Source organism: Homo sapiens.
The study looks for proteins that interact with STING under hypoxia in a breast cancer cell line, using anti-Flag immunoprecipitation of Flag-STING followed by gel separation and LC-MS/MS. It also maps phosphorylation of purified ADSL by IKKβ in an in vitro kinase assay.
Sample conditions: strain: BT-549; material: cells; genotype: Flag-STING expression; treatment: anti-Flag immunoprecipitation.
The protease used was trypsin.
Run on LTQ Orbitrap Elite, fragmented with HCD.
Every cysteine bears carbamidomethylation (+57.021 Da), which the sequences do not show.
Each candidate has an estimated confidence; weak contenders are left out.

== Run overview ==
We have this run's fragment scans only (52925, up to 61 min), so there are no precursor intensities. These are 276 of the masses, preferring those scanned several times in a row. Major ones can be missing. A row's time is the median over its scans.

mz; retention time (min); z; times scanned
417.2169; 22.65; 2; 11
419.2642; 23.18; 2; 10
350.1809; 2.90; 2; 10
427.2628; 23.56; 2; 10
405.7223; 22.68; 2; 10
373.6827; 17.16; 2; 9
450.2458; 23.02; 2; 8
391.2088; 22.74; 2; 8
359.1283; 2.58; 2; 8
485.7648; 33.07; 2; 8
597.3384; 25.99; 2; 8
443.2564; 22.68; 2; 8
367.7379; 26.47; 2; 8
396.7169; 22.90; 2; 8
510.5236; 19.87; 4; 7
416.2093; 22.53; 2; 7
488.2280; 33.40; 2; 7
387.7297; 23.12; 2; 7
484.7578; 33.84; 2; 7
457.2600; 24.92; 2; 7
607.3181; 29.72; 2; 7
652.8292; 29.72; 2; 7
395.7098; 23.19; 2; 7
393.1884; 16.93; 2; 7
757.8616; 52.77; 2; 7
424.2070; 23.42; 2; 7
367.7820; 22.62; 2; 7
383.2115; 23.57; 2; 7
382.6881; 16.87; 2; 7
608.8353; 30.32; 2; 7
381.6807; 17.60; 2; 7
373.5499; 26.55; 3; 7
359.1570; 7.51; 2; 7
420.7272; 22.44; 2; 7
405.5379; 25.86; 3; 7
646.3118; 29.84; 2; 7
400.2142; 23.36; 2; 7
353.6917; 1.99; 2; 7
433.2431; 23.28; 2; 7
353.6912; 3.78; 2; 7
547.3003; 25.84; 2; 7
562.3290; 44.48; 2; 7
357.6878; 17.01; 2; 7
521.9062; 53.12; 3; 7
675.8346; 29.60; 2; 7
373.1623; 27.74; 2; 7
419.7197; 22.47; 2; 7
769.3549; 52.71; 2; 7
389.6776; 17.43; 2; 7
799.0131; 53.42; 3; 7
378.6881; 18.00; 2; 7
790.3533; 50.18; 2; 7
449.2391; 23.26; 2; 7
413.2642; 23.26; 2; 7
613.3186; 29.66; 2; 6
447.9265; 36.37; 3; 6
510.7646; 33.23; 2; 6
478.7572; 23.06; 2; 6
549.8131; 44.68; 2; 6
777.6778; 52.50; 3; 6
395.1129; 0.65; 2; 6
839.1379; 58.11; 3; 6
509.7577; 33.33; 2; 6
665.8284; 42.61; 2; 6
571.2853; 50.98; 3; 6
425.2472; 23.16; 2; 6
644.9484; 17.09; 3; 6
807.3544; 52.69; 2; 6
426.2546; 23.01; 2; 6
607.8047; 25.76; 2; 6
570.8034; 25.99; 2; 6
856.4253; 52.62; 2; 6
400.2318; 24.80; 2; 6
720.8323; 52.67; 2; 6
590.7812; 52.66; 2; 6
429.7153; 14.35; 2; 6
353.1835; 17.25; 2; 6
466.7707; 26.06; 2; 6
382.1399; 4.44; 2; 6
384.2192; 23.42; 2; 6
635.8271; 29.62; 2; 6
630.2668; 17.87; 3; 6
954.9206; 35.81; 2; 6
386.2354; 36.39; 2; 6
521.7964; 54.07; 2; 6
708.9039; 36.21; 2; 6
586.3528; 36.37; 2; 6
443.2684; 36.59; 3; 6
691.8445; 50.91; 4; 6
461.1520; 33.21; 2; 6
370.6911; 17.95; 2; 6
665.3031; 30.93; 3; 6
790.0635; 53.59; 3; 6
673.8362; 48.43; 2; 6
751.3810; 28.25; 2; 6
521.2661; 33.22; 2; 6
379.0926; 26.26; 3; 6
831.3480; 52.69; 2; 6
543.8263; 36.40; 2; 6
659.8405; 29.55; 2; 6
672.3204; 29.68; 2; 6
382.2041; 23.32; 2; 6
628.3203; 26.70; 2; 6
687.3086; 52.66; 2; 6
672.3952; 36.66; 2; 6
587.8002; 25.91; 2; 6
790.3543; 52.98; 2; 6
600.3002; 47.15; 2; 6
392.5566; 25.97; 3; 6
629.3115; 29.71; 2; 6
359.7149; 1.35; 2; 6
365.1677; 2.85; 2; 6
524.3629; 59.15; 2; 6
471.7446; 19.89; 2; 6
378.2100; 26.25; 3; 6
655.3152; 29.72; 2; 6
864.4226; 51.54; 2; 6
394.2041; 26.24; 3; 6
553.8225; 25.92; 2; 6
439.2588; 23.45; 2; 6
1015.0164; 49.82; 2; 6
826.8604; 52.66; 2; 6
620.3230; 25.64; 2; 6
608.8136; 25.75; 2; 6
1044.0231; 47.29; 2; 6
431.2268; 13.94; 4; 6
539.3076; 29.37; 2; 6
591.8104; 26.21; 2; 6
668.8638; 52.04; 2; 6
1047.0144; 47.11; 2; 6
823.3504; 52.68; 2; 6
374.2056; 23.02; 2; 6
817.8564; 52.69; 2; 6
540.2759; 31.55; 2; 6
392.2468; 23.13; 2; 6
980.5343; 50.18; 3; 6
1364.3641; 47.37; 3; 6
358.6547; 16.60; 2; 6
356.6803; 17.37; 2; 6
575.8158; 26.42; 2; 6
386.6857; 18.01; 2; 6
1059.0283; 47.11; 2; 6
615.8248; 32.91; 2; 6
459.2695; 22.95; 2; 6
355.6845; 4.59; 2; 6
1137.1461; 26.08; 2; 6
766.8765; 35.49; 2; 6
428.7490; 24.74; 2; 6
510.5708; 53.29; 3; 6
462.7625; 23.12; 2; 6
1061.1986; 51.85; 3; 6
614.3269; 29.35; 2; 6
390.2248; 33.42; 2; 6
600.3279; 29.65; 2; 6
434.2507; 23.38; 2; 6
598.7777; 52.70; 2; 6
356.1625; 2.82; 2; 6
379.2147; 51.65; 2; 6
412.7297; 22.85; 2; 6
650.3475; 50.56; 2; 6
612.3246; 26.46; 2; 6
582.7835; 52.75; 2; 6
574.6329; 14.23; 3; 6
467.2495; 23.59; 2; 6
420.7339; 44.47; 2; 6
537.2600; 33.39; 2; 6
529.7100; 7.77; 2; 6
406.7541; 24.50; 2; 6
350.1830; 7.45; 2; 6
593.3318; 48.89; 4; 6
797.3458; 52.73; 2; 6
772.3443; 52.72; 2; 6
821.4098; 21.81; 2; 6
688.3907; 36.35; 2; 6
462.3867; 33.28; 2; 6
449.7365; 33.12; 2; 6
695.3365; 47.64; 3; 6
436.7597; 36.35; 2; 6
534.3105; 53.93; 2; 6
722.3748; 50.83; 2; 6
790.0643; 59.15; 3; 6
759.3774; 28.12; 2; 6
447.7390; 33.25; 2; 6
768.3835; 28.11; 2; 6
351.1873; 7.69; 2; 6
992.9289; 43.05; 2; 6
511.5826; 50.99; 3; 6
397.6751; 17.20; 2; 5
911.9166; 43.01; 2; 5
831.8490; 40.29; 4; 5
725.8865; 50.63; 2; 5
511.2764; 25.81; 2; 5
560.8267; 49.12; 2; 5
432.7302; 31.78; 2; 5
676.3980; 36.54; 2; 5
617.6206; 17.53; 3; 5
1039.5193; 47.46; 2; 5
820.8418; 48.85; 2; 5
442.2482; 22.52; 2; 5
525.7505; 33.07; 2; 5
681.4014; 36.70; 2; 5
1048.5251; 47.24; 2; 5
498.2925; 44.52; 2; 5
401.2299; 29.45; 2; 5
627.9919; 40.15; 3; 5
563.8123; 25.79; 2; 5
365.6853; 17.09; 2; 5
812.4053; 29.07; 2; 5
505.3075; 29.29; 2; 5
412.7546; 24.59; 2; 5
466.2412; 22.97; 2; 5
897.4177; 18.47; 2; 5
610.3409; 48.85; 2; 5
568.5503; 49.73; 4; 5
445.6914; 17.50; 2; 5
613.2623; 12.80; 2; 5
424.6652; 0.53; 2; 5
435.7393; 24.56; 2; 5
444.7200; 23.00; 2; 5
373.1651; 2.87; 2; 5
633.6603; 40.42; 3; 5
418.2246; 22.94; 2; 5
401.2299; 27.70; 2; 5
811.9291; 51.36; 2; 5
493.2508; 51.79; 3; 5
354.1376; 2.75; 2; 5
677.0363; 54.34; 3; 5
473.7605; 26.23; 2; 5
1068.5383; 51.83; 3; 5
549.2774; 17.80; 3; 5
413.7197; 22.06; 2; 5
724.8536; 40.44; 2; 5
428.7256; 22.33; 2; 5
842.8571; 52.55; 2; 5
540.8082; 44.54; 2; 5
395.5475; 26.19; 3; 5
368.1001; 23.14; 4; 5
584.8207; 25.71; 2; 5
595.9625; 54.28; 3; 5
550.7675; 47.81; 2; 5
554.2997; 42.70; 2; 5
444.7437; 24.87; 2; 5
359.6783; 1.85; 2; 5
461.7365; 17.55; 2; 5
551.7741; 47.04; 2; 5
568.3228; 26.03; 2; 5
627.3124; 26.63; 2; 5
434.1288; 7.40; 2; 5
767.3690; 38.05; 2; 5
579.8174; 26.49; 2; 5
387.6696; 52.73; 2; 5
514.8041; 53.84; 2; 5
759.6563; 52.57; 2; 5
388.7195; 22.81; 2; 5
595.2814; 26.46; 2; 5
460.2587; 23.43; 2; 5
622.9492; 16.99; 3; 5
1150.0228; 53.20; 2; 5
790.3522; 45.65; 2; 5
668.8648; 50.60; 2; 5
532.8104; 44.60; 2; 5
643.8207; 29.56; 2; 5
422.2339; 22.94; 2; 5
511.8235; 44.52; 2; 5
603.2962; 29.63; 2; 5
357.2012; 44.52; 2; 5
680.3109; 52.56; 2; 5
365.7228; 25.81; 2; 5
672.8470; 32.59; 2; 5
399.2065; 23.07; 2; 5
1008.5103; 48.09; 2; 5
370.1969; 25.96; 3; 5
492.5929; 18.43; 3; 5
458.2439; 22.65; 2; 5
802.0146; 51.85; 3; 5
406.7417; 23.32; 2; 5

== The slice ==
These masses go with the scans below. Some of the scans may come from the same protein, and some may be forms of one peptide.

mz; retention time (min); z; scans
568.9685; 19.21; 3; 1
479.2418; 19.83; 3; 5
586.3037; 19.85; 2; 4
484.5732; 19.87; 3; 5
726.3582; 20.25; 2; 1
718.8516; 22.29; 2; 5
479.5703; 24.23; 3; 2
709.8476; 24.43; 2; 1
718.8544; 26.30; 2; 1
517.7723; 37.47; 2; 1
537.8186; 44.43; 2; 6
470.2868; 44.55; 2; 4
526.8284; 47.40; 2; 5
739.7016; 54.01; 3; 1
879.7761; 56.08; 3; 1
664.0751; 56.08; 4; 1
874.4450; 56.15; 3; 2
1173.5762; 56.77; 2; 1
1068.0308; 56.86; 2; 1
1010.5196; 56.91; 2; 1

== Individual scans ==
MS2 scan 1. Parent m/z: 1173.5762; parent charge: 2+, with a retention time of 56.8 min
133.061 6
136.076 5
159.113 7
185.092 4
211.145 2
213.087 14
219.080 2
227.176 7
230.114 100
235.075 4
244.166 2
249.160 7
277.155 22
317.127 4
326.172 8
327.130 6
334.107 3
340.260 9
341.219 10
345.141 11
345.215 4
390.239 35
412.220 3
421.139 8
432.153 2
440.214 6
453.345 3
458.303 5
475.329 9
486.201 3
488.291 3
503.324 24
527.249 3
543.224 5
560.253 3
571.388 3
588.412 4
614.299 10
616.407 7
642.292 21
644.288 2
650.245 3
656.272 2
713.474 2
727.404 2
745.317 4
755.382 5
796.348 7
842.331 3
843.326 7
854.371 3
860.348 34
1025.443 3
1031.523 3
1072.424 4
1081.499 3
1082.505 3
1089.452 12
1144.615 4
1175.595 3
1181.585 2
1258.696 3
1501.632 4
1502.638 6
Ion assignments: 133.061 y1 +N, 230.114 y2 +P, 345.141 y3 +D, 650.245 y6 +SM(ox)A, 1089.452 y10, 277.155 b2 +LY, 390.239 b3 +I, 503.324 b4 +L, 616.407 b5 +L, 213.087 y2-NH3, 327.130 y3-H2O, 745.317 y7-H2O, 860.348 y8-NH3, 1072.424 y10-NH3, 249.160 a2, 475.329 a4, 588.412 a5, 211.145 int LP, 219.080 int M(ox)A, 227.176 int IL, 235.075 int SM(ox), 317.127 int CGV, 326.172 int PLD, 334.107 int M(ox)AD, 340.260 int ILL, 421.139 int SM(ox)AD, 432.153 int DCGV, 440.214 int PDNL, 486.201 int PLDC, 527.249 int PDNLS, 543.224 int PLDCG, 642.292 int PLDCGV, 136.076 Y immonium
What it could be:
  LYILLPLDCGVPDNLSM(ox)ADPN [confident]

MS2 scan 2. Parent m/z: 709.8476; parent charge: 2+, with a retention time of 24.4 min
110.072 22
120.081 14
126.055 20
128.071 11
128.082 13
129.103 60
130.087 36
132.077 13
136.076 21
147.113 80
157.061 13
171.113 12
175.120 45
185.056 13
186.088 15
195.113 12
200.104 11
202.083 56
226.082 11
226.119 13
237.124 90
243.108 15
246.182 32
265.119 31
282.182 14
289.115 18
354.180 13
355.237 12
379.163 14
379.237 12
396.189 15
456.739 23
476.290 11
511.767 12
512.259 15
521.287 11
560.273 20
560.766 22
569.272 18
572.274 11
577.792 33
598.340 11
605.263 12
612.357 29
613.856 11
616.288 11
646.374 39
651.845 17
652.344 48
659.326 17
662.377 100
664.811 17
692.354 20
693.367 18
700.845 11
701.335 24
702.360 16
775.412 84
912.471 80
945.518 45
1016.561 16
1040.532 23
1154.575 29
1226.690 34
Ion assignments: 175.120 y1 +R, 775.412 y6, 912.471 y7 +H, 456.739 y7++, 1040.532 y8 +Q, 1154.575 y9 +N, 577.792 y9++, 659.326 y10++ +Y, 265.119 b2 +TY, 379.163 b3 +N, 512.259 y8-NH3++, 569.272 y9-NH3++, 237.124 a2, 700.845 prec-H2O++, 701.335 prec-NH3++, 110.072 H immonium, 136.076 Y immonium
What it could be:
  TYNQHYN(-nh3)NLLR [doubtful]
  TYNQHYNN(-nh3)LLR [doubtful]
Positional isomers that this scan does not fully resolve.

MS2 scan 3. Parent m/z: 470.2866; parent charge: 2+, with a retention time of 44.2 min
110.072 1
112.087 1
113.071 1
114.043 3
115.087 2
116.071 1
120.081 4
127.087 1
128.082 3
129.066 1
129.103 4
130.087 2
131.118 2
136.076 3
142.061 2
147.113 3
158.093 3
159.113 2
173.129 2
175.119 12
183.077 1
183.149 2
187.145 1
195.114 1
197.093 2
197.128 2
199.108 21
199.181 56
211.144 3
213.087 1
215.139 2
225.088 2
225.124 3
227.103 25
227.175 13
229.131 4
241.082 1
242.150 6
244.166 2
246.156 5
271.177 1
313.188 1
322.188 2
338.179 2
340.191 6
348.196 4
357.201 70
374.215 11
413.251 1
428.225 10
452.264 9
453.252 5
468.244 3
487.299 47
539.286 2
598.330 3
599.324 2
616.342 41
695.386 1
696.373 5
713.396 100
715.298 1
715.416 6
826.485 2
Ion assignments: 175.119 y1 +R, 246.156 y2 +A, 374.215 y3 +Q, 487.299 y4 +L, 616.342 y5 +E, 713.396 y6 +P, 357.201 y6++, 826.485 y7 +L, 227.175 b2 +IL, 158.093 y1-NH3, 229.131 y2-NH3, 598.330 y5-H2O, 695.386 y6-H2O, 696.373 y6-NH3, 348.196 y6-H2O++, 199.181 a2, 183.149 int LP-CO, 199.108 int PE-CO, 211.144 int LP, 227.103 int PE, 242.150 int LQ, 313.188 int LQA, 468.244 int PELQ, 539.286 int PELQA, 112.087 R-NH3 immonium
What it could be:
  ILPELQAR [confident]

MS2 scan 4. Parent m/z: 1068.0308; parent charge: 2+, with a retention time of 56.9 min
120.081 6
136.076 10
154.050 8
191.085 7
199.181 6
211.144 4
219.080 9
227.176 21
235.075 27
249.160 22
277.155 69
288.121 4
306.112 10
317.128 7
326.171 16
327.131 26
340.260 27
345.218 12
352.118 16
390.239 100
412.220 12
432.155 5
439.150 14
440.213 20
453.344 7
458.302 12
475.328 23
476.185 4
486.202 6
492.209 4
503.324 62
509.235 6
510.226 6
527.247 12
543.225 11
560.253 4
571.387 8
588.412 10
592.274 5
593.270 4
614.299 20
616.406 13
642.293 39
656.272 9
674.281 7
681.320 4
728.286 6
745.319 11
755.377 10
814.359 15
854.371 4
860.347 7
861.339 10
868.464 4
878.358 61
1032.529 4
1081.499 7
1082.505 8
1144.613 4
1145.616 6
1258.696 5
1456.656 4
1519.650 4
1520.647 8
Compared with scan 1, the neutral mass is about 211.09 Da lighter. The peaks in common include scan 1's b2, b3, b4 and b5. Shifted by that mass: scan 1's y6 to 439.150 (y4 here), y10 to 878.358 (y8 here).
Ion assignments: 352.118 y3 +M(ox)AD, 439.150 y4 +S, 878.358 y8, 1519.650 y14, 277.155 b2 +LY, 390.239 b3 +I, 503.324 b4 +L, 616.406 b5 +L, 288.121 y3-CH4SO, 814.359 y8-CH4SO, 860.347 y8-H2O, 861.339 y8-NH3, 249.160 a2, 475.328 a4, 588.412 a5, 191.085 int M(ox)A-CO, 199.181 int IL-CO, 211.144 int LP, 219.080 int M(ox)A, 227.176 int IL, 235.075 int SM(ox), 306.112 int SM(ox)A, 317.128 int CGV, 326.171 int PLD, 327.131 int PDN, 340.260 int ILL, 432.155 int DCGV, 440.213 int PDNL, 486.202 int PLDC, 527.247 int PDNLS, 543.225 int PLDCG, 642.293 int PLDCGV, 674.281 int PDNLSM(ox), 136.076 Y immonium
What it could be:
  LYILLPLDCGVPDNLSM(ox)AD [fairly confident]

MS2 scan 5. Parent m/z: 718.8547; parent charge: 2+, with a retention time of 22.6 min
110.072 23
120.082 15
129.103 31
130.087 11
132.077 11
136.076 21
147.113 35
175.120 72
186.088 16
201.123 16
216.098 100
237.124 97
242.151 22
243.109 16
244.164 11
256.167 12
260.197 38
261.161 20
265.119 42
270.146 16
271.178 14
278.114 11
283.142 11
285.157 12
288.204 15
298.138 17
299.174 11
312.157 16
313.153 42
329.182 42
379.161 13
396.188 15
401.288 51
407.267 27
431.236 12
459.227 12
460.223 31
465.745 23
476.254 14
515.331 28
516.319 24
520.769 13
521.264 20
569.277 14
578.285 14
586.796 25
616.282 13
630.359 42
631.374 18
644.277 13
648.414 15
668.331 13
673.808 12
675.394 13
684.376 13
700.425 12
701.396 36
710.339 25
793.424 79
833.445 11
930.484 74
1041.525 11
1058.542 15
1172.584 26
Ion assignments: 175.120 y1 +R, 288.204 y2 +L, 401.288 y3 +L, 516.319 y4 +N(deam), 630.359 y5 +N, 793.424 y6 +Y, 930.484 y7 +H, 465.745 y7++, 1058.542 y8 +Q, 1172.584 y9 +N, 586.796 y9++, 668.331 y10++ +Y, 265.119 b2 +TY, 379.161 b3 +N, 644.277 b5 +QH, 271.178 y2-NH3, 521.264 y8-NH3++, 578.285 y9-NH3++, 237.124 a2, 616.282 a5, 710.339 prec-NH3++, 243.109 int NQ, 278.114 int YN, 110.072 H immonium, 136.076 Y immonium
What it could be:
  TYNQHYNN(deam)LLR [leaning]
  TYNQHYN(deam)NLLR [doubtful]
Positional isomers that this scan does not fully resolve.

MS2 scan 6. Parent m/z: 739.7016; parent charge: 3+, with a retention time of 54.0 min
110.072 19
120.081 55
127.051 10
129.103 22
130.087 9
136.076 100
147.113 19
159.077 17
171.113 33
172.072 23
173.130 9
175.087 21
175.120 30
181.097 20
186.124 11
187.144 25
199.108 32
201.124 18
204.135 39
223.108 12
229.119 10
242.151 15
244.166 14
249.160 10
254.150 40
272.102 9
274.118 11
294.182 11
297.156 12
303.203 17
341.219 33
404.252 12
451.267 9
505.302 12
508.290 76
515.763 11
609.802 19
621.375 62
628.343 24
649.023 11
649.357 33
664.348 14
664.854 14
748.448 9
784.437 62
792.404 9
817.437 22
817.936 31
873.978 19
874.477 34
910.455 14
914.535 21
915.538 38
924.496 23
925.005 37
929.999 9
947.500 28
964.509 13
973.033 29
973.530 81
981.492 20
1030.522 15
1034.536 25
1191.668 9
Ion assignments: 175.120 y1 +R, 451.267 y3 +YL, 508.290 y4 +G, 621.375 y5 +I, 784.437 y6 +Y, 947.500 y7 +Y, 1034.536 y8 +S, 172.072 b2 +GN, 910.455 b9, 981.492 b10 +A, 609.802 y9-H2O++, 242.151 int GLA, 110.072 H immonium, 120.081 F immonium, 136.076 Y immonium
What it could be:
  GNFNVAHGLAW(ox)SYYIGYLR [fairly confident]

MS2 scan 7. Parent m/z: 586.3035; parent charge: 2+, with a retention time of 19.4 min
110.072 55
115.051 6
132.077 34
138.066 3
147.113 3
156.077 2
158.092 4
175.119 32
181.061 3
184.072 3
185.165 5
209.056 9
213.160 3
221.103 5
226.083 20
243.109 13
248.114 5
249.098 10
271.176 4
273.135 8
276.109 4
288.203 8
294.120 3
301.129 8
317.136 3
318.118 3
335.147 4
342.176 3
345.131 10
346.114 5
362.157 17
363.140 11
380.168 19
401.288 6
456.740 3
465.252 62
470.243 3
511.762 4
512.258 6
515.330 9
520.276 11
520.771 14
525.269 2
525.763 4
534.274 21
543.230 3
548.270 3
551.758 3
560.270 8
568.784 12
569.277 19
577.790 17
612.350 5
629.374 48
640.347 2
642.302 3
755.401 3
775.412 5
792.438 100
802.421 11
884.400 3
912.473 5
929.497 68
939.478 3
Ion assignments: 175.119 y1 +R, 288.203 y2 +L, 401.288 y3 +L, 515.330 y4 +N, 629.374 y5 +N, 792.438 y6 +Y, 929.497 y7 +H, 465.252 y7++, 243.109 b2 +NQ, 380.168 b3 +H, 543.230 b4 +Y, 884.400 b7 +NNL, 158.092 y1-NH3, 271.176 y2-NH3, 612.350 y5-NH3, 775.412 y6-NH3, 912.473 y7-NH3, 456.740 y7-NH3++, 520.771 y8-NH3++, 226.083 b2-NH3, 362.157 b3-H2O, 363.140 b3-NH3, 577.790 prec-NH3++, 273.135 int HY-CO, 301.129 int HY, 342.176 int NNL, 110.072 H immonium
What it could be:
  NQHYNNLLR [confident]

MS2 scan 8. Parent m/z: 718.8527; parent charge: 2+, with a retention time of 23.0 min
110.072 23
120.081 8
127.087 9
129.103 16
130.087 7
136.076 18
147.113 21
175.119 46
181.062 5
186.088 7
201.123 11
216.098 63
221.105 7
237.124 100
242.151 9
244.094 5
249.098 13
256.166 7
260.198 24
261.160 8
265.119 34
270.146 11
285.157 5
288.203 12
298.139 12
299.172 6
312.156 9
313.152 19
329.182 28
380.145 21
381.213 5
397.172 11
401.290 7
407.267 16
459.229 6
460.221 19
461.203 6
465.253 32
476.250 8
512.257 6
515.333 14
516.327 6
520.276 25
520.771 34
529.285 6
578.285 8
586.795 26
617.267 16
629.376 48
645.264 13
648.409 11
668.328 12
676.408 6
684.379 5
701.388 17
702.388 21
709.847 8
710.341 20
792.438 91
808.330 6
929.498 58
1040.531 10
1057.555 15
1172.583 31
Against scan 7, the neutral mass is about 265.10 Da heavier. Recurring here: scan 7's y1, y2, y3, y4, y5, y6, y7 and y7++. Moved by the same mass: scan 7's b3 to 645.264 (b5 here), b4 to 808.330 (b6 here).
Ion assignments: 175.119 y1 +R, 288.203 y2 +L, 401.290 y3 +L, 515.333 y4 +N, 629.376 y5 +N, 792.438 y6 +Y, 929.498 y7 +H, 465.253 y7++, 1057.555 y8 +Q, 529.285 y8++, 1172.583 y9 +N(deam), 586.795 y9++, 668.328 y10++ +Y, 265.119 b2 +TY, 380.145 b3 +N(deam), 645.264 b5 +QH, 808.330 b6 +Y, 1040.531 y8-NH3, 520.771 y8-NH3++, 578.285 y9-NH3++, 237.124 a2, 617.267 a5, 709.847 prec-H2O++, 710.341 prec-NH3++, 216.098 int N(deam)Q-CO, 244.094 int N(deam)Q, 110.072 H immonium, 136.076 Y immonium
What it could be:
  TYN(deam)QHYNNLLR [confident]

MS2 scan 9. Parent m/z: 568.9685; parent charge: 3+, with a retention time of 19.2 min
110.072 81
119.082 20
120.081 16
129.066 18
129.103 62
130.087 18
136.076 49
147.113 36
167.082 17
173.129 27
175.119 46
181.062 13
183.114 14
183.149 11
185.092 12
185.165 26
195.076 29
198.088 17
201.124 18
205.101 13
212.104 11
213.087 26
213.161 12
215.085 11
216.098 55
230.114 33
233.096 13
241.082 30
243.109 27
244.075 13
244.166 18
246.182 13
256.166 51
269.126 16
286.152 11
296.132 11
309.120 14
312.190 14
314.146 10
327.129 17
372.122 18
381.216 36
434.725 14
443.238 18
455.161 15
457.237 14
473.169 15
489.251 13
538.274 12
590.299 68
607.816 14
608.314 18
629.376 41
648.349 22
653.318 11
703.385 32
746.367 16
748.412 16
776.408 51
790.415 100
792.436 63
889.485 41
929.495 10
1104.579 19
Against scan 7, the neutral mass is about 533.29 Da heavier. The peaks in common include scan 7's y1, y5, y6 and y7. Moved by the same mass: that scan's b2 to 776.408 (b6 here).
Ion assignments: 175.119 y1 +R, 629.376 y5, 792.436 y6 +Y, 929.495 y7 +H, 648.349 b5, 776.408 b6 +Q, 457.237 b7++ +H, 748.412 a6, 110.072 H immonium, 136.076 Y immonium
What it could be:
  IRTYNQHYNNLLR [fairly confident]

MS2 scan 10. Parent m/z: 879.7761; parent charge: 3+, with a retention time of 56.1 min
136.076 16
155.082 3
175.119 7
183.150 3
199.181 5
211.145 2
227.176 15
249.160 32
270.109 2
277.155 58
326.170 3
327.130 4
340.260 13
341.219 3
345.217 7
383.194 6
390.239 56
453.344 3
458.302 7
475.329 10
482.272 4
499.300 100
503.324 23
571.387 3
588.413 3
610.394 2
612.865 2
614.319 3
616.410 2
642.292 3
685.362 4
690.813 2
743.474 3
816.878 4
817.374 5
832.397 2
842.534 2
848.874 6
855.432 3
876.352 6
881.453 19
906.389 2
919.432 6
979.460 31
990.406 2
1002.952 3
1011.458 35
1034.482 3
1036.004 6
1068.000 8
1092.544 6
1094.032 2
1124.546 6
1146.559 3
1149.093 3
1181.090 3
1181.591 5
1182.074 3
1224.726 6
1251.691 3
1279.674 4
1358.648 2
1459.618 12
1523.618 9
Against scan 1, this peptide measures about 291.17 Da heavier. The peaks in common include scan 1's b2, b3, b4 and b5.
Ion assignments: 175.119 y1 +R, 499.300 y4 +PNI, 685.362 y6 +AD, 832.397 y7 +M(ox), 919.432 y8 +S, 1146.559 y10 +NL, 642.292 y11++ +D(na), 690.813 y12++ +P, 848.874 y15++ +CGV, 906.389 y16++ +D, 1011.458 y18++ +PL, 1068.000 y19++ +L, 1124.546 y20++ +L, 1181.090 y21++ +I, 277.155 b2 +LY, 390.239 b3 +I, 503.324 b4 +L, 616.410 b5 +L, 482.272 y4-NH3, 855.432 y8-CH4SO, 816.878 y15-CH4SO++, 979.460 y18-CH4SO++, 1002.952 y18-NH3++, 1036.004 y19-CH4SO++, 1092.544 y20-CH4SO++, 249.160 a2, 475.329 a4, 588.413 a5, 183.150 int LP-CO, 199.181 int IL-CO, 211.145 int LP, 227.176 int IL, 326.170 int PLD, 327.130 int DPN, 340.260 int ILL, 136.076 Y immonium, 817.374 y15-CH4SO++ isotope, 1181.591 y21++ isotope
What it could be:
  LYILLPLDCGVPDNLSM(ox)ADPNIR + a sodium ion in place of a proton (+21.982 Da) (site open) [fairly confident]

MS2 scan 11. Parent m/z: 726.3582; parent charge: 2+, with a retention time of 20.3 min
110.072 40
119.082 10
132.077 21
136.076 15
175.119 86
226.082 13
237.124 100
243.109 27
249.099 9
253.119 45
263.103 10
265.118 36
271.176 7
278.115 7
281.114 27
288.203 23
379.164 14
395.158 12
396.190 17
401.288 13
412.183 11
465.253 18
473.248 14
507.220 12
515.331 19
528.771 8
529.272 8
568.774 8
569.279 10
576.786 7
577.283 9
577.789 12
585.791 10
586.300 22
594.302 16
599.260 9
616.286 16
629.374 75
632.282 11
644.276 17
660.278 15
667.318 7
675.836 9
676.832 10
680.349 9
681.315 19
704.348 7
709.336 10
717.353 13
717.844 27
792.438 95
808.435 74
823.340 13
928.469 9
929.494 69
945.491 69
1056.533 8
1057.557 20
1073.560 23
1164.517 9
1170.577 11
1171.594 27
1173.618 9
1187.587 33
Against scan 8, the neutral mass is about 15.01 Da heavier. Recurring here: scan 8's b2, y1, y2, y3, y4, y5 and y6. Shifted by that mass, divided by the ion's charge: scan 8's b5 to 660.278, b6 to 823.340, y9 to 1187.587, y9++ to 594.302, y10++ to 675.836.
Ion assignments: 175.119 y1 +R, 288.203 y2 +L, 401.288 y3 +L, 515.331 y4 +N, 629.374 y5 +N, 792.438 y6 +Y, 945.491 y7 +H(ox), 473.248 y7++, 1073.560 y8 +Q, 1187.587 y9 +N, 594.302 y9++, 675.836 y10++ +Y, 265.118 b2 +TY, 379.164 b3 +N, 507.220 b4 +Q, 660.278 b5 +H(ox), 823.340 b6 +Y, 1164.517 b9 +NNL, 271.176 y2-NH3, 928.469 y7-NH3, 1056.533 y8-NH3, 528.771 y8-NH3++, 1170.577 y9-NH3, 585.791 y9-NH3++, 667.318 y10-NH3++, 237.124 a2, 632.282 a5, 717.353 prec-H2O++, 717.844 prec-NH3++, 243.109 int NQ, 278.115 int YN, 110.072 H immonium, 136.076 Y immonium, 529.272 y8-NH3++ isotope
What it could be:
  TYNQH(ox)YNNLLR [leaning]

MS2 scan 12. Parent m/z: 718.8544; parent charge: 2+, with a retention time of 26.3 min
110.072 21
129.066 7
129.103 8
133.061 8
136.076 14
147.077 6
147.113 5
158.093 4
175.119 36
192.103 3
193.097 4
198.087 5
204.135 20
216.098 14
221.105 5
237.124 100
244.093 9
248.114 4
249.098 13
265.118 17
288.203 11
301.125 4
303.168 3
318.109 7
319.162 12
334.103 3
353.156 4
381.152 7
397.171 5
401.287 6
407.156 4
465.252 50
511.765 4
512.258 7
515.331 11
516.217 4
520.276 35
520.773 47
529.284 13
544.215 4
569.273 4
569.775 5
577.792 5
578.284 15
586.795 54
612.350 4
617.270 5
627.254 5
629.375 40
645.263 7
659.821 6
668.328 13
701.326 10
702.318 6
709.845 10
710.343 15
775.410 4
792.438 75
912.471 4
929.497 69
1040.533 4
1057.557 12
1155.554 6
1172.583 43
Same precursor as scan 8, but 3 min later. Shared peaks include scan 8's y6, y7, y7++, y8, y8++, y9, y9++ and y10++.
Ion assignments: 175.119 y1 +R, 288.203 y2 +L, 401.287 y3 +L, 515.331 y4 +N, 629.375 y5 +N, 792.438 y6 +Y, 929.497 y7 +H, 465.252 y7++, 1057.557 y8 +Q, 529.284 y8++, 1172.583 y9 +N(deam), 586.795 y9++, 668.328 y10++ +Y, 265.118 b2 +TY, 645.263 b5 +N(deam)QH, 158.093 y1-NH3, 612.350 y5-NH3, 775.410 y6-NH3, 912.471 y7-NH3, 1040.533 y8-NH3, 520.773 y8-NH3++, 1155.554 y9-NH3, 578.284 y9-NH3++, 627.254 b5-H2O, 237.124 a2, 617.270 a5, 709.845 prec-H2O++, 710.343 prec-NH3++, 216.098 int N(deam)Q-CO, 244.093 int N(deam)Q, 381.152 int N(deam)QH, 407.156 int YN(deam)Q, 544.215 int YN(deam)QH, 110.072 H immonium, 136.076 Y immonium
What it could be:
  TYN(deam)QHYNNLLR [confident]

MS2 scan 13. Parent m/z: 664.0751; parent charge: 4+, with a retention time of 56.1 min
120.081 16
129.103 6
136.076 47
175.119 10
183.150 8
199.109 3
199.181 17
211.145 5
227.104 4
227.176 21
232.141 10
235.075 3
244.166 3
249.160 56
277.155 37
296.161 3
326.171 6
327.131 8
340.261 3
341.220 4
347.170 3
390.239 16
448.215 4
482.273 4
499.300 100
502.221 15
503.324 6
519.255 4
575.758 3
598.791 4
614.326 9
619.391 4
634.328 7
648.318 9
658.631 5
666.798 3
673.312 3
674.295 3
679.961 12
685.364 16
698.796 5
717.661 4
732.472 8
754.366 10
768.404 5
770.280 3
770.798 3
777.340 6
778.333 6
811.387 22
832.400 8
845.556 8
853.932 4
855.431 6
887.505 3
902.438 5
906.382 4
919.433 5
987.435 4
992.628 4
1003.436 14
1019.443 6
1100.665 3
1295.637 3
Against scan 10, the neutral mass is about 15.96 Da heavier. Shared peaks include that scan's b2, b3, b4, y1, y4, y6, y7 and y8. Moved by the same mass, divided by the ion's charge: scan 10's y18++ to 1019.443.
Ion assignments: 175.119 y1 +R, 499.300 y4 +PNI, 614.326 y5 +D, 685.364 y6 +A, 832.400 y7 +M(ox), 919.433 y8 +S, 1019.443 y18++, 277.155 b2 +LY, 390.239 b3 +I, 503.324 b4 +L, 1295.637 b11, 482.273 y4-NH3, 768.404 y7-CH4SO, 855.431 y8-CH4SO, 987.435 y18-CH4SO++, 249.160 a2, 183.150 int LP-CO, 199.181 int IL-CO, 211.145 int LP, 227.176 int IL, 235.075 int SM(ox), 327.131 int PDN, 340.261 int ILL, 136.076 Y immonium
What it could be:
  LYILLPLDCGVPDNLSM(ox)ADPNIR, carrying a calcium ion in place of two protons (+37.947 Da) at an undetermined site [fairly confident]

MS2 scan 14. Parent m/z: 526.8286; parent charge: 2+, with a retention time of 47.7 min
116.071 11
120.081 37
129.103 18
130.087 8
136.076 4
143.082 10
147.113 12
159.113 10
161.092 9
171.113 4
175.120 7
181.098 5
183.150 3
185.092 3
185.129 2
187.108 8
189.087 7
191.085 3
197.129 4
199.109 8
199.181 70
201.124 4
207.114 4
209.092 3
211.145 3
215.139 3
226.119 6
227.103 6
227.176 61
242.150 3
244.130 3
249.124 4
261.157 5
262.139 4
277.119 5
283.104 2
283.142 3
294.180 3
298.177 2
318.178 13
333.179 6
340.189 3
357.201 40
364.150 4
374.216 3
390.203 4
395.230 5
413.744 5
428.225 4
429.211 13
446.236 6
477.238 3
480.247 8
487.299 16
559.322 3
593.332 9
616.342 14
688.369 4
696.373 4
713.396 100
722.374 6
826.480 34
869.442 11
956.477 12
Compared with scan 3, the neutral mass is about 113.08 Da heavier. Shared peaks include that scan's b2, y1, y3, y4, y5, y6, y6++ and y7.
Ion assignments: 175.120 y1 +R, 374.216 y3 +QA, 487.299 y4 +L, 616.342 y5 +E, 713.396 y6 +P, 357.201 y6++, 826.480 y7 +L, 413.744 y7++, 227.176 b2 +LI, 696.373 y6-NH3, 199.181 a2, 183.150 int LP-CO, 199.109 int PE-CO, 209.092 int PE-H2O, 211.145 int LP, 227.103 int PE, 242.150 int LQ, 340.189 int LPE
What it could be:
  LILPELQAR [confident]

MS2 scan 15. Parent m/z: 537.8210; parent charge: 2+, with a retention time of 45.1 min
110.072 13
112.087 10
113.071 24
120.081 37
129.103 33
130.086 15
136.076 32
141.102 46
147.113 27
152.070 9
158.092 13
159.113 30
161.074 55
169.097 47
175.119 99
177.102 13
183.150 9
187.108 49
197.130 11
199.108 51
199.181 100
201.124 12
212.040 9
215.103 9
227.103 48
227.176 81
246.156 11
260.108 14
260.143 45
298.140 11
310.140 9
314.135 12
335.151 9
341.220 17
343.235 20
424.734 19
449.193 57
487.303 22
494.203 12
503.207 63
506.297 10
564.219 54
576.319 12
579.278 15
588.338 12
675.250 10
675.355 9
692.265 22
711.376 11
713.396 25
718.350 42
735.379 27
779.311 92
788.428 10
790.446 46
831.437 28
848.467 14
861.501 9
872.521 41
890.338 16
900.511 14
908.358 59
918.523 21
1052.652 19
Relative to scan 14, the neutral mass is about 21.98 Da heavier. Recurring here: scan 14's b2, y1 and y4. Moved by the same mass, divided by the ion's charge: that scan's y6 to 735.379, y7 to 848.467, y7++ to 424.734.
Ion assignments: 175.119 y1 +R, 246.156 y2 +A, 487.303 y4 +LQ, 735.379 y6 +PE(na), 848.467 y7 +L, 424.734 y7++, 227.176 b2 +LI, 588.338 b5 +LPE(na), 900.511 b8 +LQA, 158.092 y1-NH3, 718.350 y6-NH3, 831.437 y7-NH3, 199.181 a2, 872.521 a8, 112.087 R-NH3 immonium
What it could be:
  LILPELQAR + a sodium ion in place of a proton (+21.982 Da) (site open) [fairly confident]

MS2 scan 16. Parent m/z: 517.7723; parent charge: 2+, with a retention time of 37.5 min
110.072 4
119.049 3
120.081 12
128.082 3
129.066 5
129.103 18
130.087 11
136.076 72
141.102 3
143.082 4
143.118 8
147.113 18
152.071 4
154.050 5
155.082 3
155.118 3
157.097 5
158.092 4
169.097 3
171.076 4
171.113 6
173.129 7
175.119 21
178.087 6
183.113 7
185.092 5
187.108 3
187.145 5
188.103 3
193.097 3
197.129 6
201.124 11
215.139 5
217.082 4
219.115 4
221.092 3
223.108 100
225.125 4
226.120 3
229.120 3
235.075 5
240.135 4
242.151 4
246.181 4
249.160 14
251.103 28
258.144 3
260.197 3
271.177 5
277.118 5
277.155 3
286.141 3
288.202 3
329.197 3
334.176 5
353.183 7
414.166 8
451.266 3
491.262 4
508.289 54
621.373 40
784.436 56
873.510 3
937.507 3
Compared with scan 6, this peptide measures about 1182.55 Da lighter. The peaks in common include that scan's y1, y3, y4, y5 and y6.
Ion assignments: 175.119 y1 +R, 288.202 y2 +L, 451.266 y3 +Y, 508.289 y4 +G, 621.373 y5 +I, 784.436 y6 +Y, 251.103 b2 +SY, 414.166 b3 +Y, 158.092 y1-NH3, 271.177 y2-NH3, 491.262 y4-NH3, 223.108 a2, 143.118 int IG-CO, 171.113 int IG, 193.097 int GY-CO, 221.092 int GY, 249.160 int YI-CO, 277.155 int YI, 334.176 int YIG, 136.076 Y immonium
What it could be:
  SYYIGYLR [confident]

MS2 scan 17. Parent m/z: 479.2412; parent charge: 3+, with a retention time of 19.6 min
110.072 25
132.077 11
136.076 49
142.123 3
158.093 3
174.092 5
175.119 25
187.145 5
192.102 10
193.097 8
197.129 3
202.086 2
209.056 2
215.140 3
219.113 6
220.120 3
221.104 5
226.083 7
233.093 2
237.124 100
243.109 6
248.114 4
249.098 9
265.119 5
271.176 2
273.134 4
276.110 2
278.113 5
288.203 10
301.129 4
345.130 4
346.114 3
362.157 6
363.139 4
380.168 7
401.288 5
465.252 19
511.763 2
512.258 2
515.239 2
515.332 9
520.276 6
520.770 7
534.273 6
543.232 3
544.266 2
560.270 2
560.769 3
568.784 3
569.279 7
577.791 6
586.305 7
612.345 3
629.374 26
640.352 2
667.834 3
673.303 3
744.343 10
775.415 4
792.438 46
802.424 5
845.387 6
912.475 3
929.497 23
Compared with scan 8, this peptide measures about 0.99 Da lighter. The peaks in common include that scan's y1, y2, y3, y4, y5, y6, y7 and y7++. Shifted by that mass, divided by the ion's charge: that scan's y9++ to 586.305, y10++ to 667.834.
Ion assignments: 175.119 y1 +R, 288.203 y2 +L, 401.288 y3 +L, 515.332 y4 +N, 629.374 y5 +N, 792.438 y6 +Y, 929.497 y7 +H, 465.252 y7++, 586.305 y9++ +NQ, 667.834 y10++ +Y, 265.119 b2 +TY, 158.093 y1-NH3, 271.176 y2-NH3, 612.345 y5-NH3, 775.415 y6-NH3, 912.475 y7-NH3, 520.770 y8-NH3++, 577.791 y9-NH3++, 237.124 a2, 243.109 int NQ, 273.134 int HY-CO, 278.113 int YN, 301.129 int HY, 380.168 int NQH, 543.232 int YNQH, 110.072 H immonium, 136.076 Y immonium
What it could be:
  TYNQHYNNLLR [confident]

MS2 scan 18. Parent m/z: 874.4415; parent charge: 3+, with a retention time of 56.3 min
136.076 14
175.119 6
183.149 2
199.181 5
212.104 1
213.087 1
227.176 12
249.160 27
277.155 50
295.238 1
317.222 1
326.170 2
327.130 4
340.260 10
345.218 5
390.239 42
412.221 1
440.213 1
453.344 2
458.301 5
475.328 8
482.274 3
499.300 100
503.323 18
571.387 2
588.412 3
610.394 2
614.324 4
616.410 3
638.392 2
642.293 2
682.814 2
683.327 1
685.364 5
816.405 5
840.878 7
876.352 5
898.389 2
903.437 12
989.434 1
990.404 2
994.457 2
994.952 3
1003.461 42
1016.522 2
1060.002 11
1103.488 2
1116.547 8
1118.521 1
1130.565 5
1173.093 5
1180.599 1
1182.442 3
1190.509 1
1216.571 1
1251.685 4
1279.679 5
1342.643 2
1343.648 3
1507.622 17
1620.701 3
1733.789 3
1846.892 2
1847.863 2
Compared with scan 10, the neutral mass is about 16.00 Da lighter. Shared peaks include that scan's b2, b3, b4, b5, y1, y4 and y6. Shifted by that mass, divided by the ion's charge: that scan's y7 to 816.405, y8 to 903.437, y10 to 1130.565, y16++ to 898.389, y18++ to 1003.461.
Ion assignments: 175.119 y1 +R, 499.300 y4 +PNI, 614.324 y5 +D, 685.364 y6 +A, 816.405 y7 +M, 903.437 y8 +S, 1016.522 y9 +L, 1130.565 y10 +N, 1342.643 y12 +PD, 898.389 y16++, 1003.461 y18++ +PL, 1060.002 y19++ +L, 1116.547 y20++ +L, 1173.093 y21++ +I, 277.155 b2 +LY, 390.239 b3 +I, 503.323 b4 +L, 616.410 b5 +L, 1180.599 b10, 1279.679 b11 +V, 482.274 y4-NH3, 994.457 y18-H2O++, 994.952 y18-NH3++, 249.160 a2, 475.328 a4, 588.412 a5, 1251.685 a11, 199.181 int IL-CO, 212.104 int PN, 213.087 int PD, 227.176 int IL, 327.130 int PDN, 340.260 int ILL, 440.213 int PDNL, 136.076 Y immonium, 1343.648 y12 isotope
What it could be:
  LYILLPLDCGVPDNLSMADPNIR with a sodium ion in place of a proton (+21.982 Da); the site is not settled [fairly confident]

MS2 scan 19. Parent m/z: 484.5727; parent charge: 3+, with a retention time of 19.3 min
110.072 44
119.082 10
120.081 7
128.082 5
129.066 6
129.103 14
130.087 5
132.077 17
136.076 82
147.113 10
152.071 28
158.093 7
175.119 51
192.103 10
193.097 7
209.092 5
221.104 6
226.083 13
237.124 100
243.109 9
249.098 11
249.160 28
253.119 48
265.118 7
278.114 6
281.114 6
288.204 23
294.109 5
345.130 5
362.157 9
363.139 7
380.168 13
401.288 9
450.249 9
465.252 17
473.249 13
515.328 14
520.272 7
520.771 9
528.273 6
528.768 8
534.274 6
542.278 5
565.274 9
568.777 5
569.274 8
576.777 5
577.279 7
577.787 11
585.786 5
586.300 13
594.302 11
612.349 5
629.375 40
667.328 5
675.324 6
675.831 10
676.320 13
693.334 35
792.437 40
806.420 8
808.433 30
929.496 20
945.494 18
Relative to scan 17, the neutral mass is about 15.99 Da heavier. Shared peaks include scan 17's b2, y1, y2, y3, y4, y5 and y6. Shifted by that mass, divided by the ion's charge: scan 17's y7 to 945.494, y7++ to 473.249, y9++ to 594.302, y10++ to 675.831.
Ion assignments: 175.119 y1 +R, 288.204 y2 +L, 401.288 y3 +L, 515.328 y4 +N, 629.375 y5 +N, 792.437 y6 +Y, 945.494 y7 +H(ox), 473.249 y7++, 594.302 y9++ +NQ, 675.831 y10++ +Y, 265.118 b2 +TY, 158.093 y1-NH3, 612.349 y5-NH3, 528.768 y8-NH3++, 585.786 y9-NH3++, 237.124 a2, 243.109 int NQ, 278.114 int YN, 110.072 H immonium, 136.076 Y immonium
What it could be:
  TYNQH(ox)YNNLLR [leaning]

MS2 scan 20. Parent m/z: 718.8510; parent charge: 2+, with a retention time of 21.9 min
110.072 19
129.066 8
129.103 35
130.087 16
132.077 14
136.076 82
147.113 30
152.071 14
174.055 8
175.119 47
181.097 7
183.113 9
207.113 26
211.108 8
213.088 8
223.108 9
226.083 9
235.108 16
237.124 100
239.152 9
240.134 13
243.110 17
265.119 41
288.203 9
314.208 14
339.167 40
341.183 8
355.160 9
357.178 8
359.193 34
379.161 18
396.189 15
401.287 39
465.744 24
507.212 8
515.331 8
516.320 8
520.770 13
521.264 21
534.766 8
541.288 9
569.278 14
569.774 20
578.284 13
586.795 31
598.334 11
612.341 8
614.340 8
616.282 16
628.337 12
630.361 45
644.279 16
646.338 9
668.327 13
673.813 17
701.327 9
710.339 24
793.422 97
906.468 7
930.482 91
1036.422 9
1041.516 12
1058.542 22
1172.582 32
The same precursor as scan 8. A modification may sit on another residue here, which would move the fragments between the two sites. Recurring here: scan 8's b2, y1, y2, y3, y9, y9++ and y10++.
Ion assignments: 175.119 y1 +R, 288.203 y2 +L, 401.287 y3 +L, 516.320 y4 +N(deam), 630.361 y5 +N, 793.422 y6 +Y, 930.482 y7 +H, 465.744 y7++, 1058.542 y8 +Q, 1172.582 y9 +N, 586.795 y9++, 668.327 y10++ +Y, 265.119 b2 +TY, 379.161 b3 +N, 644.279 b5 +QH, 1036.422 b8 +YNN(deam), 1041.516 y8-NH3, 521.264 y8-NH3++, 578.284 y9-NH3++, 237.124 a2, 616.282 a5, 710.339 prec-NH3++, 243.110 int NQ, 110.072 H immonium, 136.076 Y immonium
What it could be:
  TYNQHYNN(deam)LLR [fairly confident]
  TYNQHYN(deam)NLLR [doubtful]
Positional isomers that this scan does not fully resolve.

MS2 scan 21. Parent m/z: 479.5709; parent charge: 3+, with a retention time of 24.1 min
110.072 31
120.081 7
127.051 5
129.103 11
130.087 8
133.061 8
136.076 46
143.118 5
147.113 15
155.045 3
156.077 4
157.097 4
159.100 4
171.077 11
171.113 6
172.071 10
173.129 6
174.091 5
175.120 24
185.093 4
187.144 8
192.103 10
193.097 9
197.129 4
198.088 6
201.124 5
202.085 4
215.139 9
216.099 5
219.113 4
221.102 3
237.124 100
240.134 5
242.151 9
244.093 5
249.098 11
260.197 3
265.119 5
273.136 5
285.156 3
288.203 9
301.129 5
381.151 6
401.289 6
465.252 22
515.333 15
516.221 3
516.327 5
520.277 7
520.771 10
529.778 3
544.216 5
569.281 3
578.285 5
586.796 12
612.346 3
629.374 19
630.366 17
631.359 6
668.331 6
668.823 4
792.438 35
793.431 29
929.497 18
Ion assignments: 175.120 y1 +R, 288.203 y2 +L, 401.289 y3 +L, 515.333 y4 +N, 629.374 y5 +N, 792.438 y6 +Y, 929.497 y7 +H, 465.252 y7++, 586.796 y9++ +N(deam)Q, 668.331 y10++ +Y, 265.119 b2 +TY, 612.346 y5-NH3, 520.771 y8-NH3++, 578.285 y9-NH3++, 237.124 a2, 216.099 int N(deam)Q-CO, 244.093 int N(deam)Q, 273.136 int HY-CO, 301.129 int HY, 381.151 int N(deam)QH, 544.216 int YN(deam)QH, 110.072 H immonium, 136.076 Y immonium
What it could be:
  TYN(deam)QHYNNLLR [tentative]
  TYNQ(deam)HYNNLLR [tentative]
Positional isomers that this scan does not fully resolve.

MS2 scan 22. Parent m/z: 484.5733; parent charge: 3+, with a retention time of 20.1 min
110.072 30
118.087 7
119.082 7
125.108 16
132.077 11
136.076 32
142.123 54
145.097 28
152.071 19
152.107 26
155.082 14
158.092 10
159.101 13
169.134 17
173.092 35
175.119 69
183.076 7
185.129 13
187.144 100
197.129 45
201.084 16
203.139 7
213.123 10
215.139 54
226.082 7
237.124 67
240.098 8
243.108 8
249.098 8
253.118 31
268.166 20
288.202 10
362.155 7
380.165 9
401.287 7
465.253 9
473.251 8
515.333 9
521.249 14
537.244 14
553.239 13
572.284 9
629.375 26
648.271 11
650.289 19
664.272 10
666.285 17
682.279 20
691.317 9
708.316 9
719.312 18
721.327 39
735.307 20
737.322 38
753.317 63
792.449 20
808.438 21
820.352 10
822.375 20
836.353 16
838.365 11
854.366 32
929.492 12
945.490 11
Compared with scan 17, this peptide measures about 16.00 Da heavier. Shared peaks include scan 17's y1, y2, y3, y4, y5 and y6. Shifted by that mass, divided by the ion's charge: that scan's y7 to 945.490, y7++ to 473.251.
Ion assignments: 175.119 y1 +R, 288.202 y2 +L, 401.287 y3 +L, 515.333 y4 +N, 629.375 y5 +N, 792.449 y6 +Y, 945.490 y7 +H(ox), 473.251 y7++, 158.092 y1-NH3, 237.124 a2, 110.072 H immonium, 136.076 Y immonium
What it could be:
  TYNQH(ox)YNNLLR [leaning]

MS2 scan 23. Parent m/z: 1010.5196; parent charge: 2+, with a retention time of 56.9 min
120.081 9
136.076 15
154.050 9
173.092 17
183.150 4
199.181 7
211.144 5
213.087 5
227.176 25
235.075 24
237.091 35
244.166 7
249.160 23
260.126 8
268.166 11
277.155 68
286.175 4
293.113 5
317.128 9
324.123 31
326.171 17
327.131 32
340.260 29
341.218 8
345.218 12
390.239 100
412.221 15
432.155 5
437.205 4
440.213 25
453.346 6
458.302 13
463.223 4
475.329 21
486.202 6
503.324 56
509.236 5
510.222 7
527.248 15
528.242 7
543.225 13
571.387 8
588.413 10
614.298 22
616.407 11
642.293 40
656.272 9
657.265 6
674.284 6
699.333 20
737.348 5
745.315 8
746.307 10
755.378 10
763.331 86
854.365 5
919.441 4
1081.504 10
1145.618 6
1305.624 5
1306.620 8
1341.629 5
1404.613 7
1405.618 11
Against scan 4, the neutral mass is about 115.02 Da lighter. The peaks in common include that scan's b2, b3, b4 and b5. Shifted by that mass: that scan's y3 to 237.091 (y2 here), y4 to 324.123 (y3 here), y8 to 763.331 (y7 here), y14 to 1404.613 (y13 here).
Ion assignments: 237.091 y2 +M(ox)A, 324.123 y3 +S, 437.205 y4 +L, 763.331 y7 +PDN, 1404.613 y13, 277.155 b2 +LY, 390.239 b3 +I, 503.324 b4 +L, 616.407 b5 +L, 173.092 y2-CH4SO, 260.126 y3-CH4SO, 699.333 y7-CH4SO, 745.315 y7-H2O, 746.307 y7-NH3, 249.160 a2, 475.329 a4, 588.413 a5, 183.150 int LP-CO, 199.181 int IL-CO, 211.144 int LP, 213.087 int PD, 227.176 int IL, 235.075 int SM(ox), 317.128 int CGV, 326.171 int PLD, 327.131 int PDN, 340.260 int ILL, 432.155 int DCGV, 440.213 int PDNL, 486.202 int PLDC, 527.248 int PDNLS, 543.225 int PLDCG, 642.293 int PLDCGV, 674.284 int PDNLSM(ox), 136.076 Y immonium, 1405.618 y13 isotope
What it could be:
  LYILLPLDCGVPDNLSM(ox)A [fairly confident]

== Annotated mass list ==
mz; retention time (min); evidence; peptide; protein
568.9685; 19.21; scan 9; IRTYNQHYNNLLR; STING1
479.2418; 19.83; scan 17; TYNQHYNNLLR; STING1
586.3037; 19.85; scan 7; NQHYNNLLR; STING1
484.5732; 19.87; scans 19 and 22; TYNQH(ox)YNNLLR (uncertain); STING1, if the peptide is right
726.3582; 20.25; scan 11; TYNQH(ox)YNNLLR (uncertain); STING1, if the peptide is right
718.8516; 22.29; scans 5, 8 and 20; TYN(deam)QHYNNLLR; STING1
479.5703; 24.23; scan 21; TYN(deam)QHYNNLLR (site uncertain); STING1
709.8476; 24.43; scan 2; TYNQHYN(-nh3)NLLR (only a guess); STING1, if the peptide is right
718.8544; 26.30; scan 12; TYN(deam)QHYNNLLR; STING1
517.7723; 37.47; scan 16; SYYIGYLR; STING1
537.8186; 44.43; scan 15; LILPELQAR with a sodium ion in place of a proton (+21.982 Da) (unlocalised); STING1
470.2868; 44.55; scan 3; ILPELQAR; STING1
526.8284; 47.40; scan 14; LILPELQAR; STING1
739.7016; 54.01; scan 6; GNFNVAHGLAW(ox)SYYIGYLR; STING1
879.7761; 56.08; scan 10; LYILLPLDCGVPDNLSM(ox)ADPNIR with a sodium ion in place of a proton (+21.982 Da); the site is not settled; STING1
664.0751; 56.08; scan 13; LYILLPLDCGVPDNLSM(ox)ADPNIR with a calcium ion in place of two protons (+37.947 Da); the site is not settled; STING1
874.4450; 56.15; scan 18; LYILLPLDCGVPDNLSMADPNIR with a sodium ion in place of a proton (+21.982 Da) (unlocalised); STING1
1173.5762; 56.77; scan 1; LYILLPLDCGVPDNLSM(ox)ADPN; STING1
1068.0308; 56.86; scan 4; LYILLPLDCGVPDNLSM(ox)AD; STING1
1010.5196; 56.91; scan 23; LYILLPLDCGVPDNLSM(ox)A; STING1

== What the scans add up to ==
- Scans 1, 3, 4, 5, 6, 7, 8, 9, 10, 12, 13, 14, 15, 16, 17, 18, 20, 21 and 23: 11 peptides of Stimulator of interferon genes protein (STING1, Q86WV6). These scans cover residues 151-191 and 198-220 of its 379 residues. Scans 2, 11, 19 and 22 may belong here too.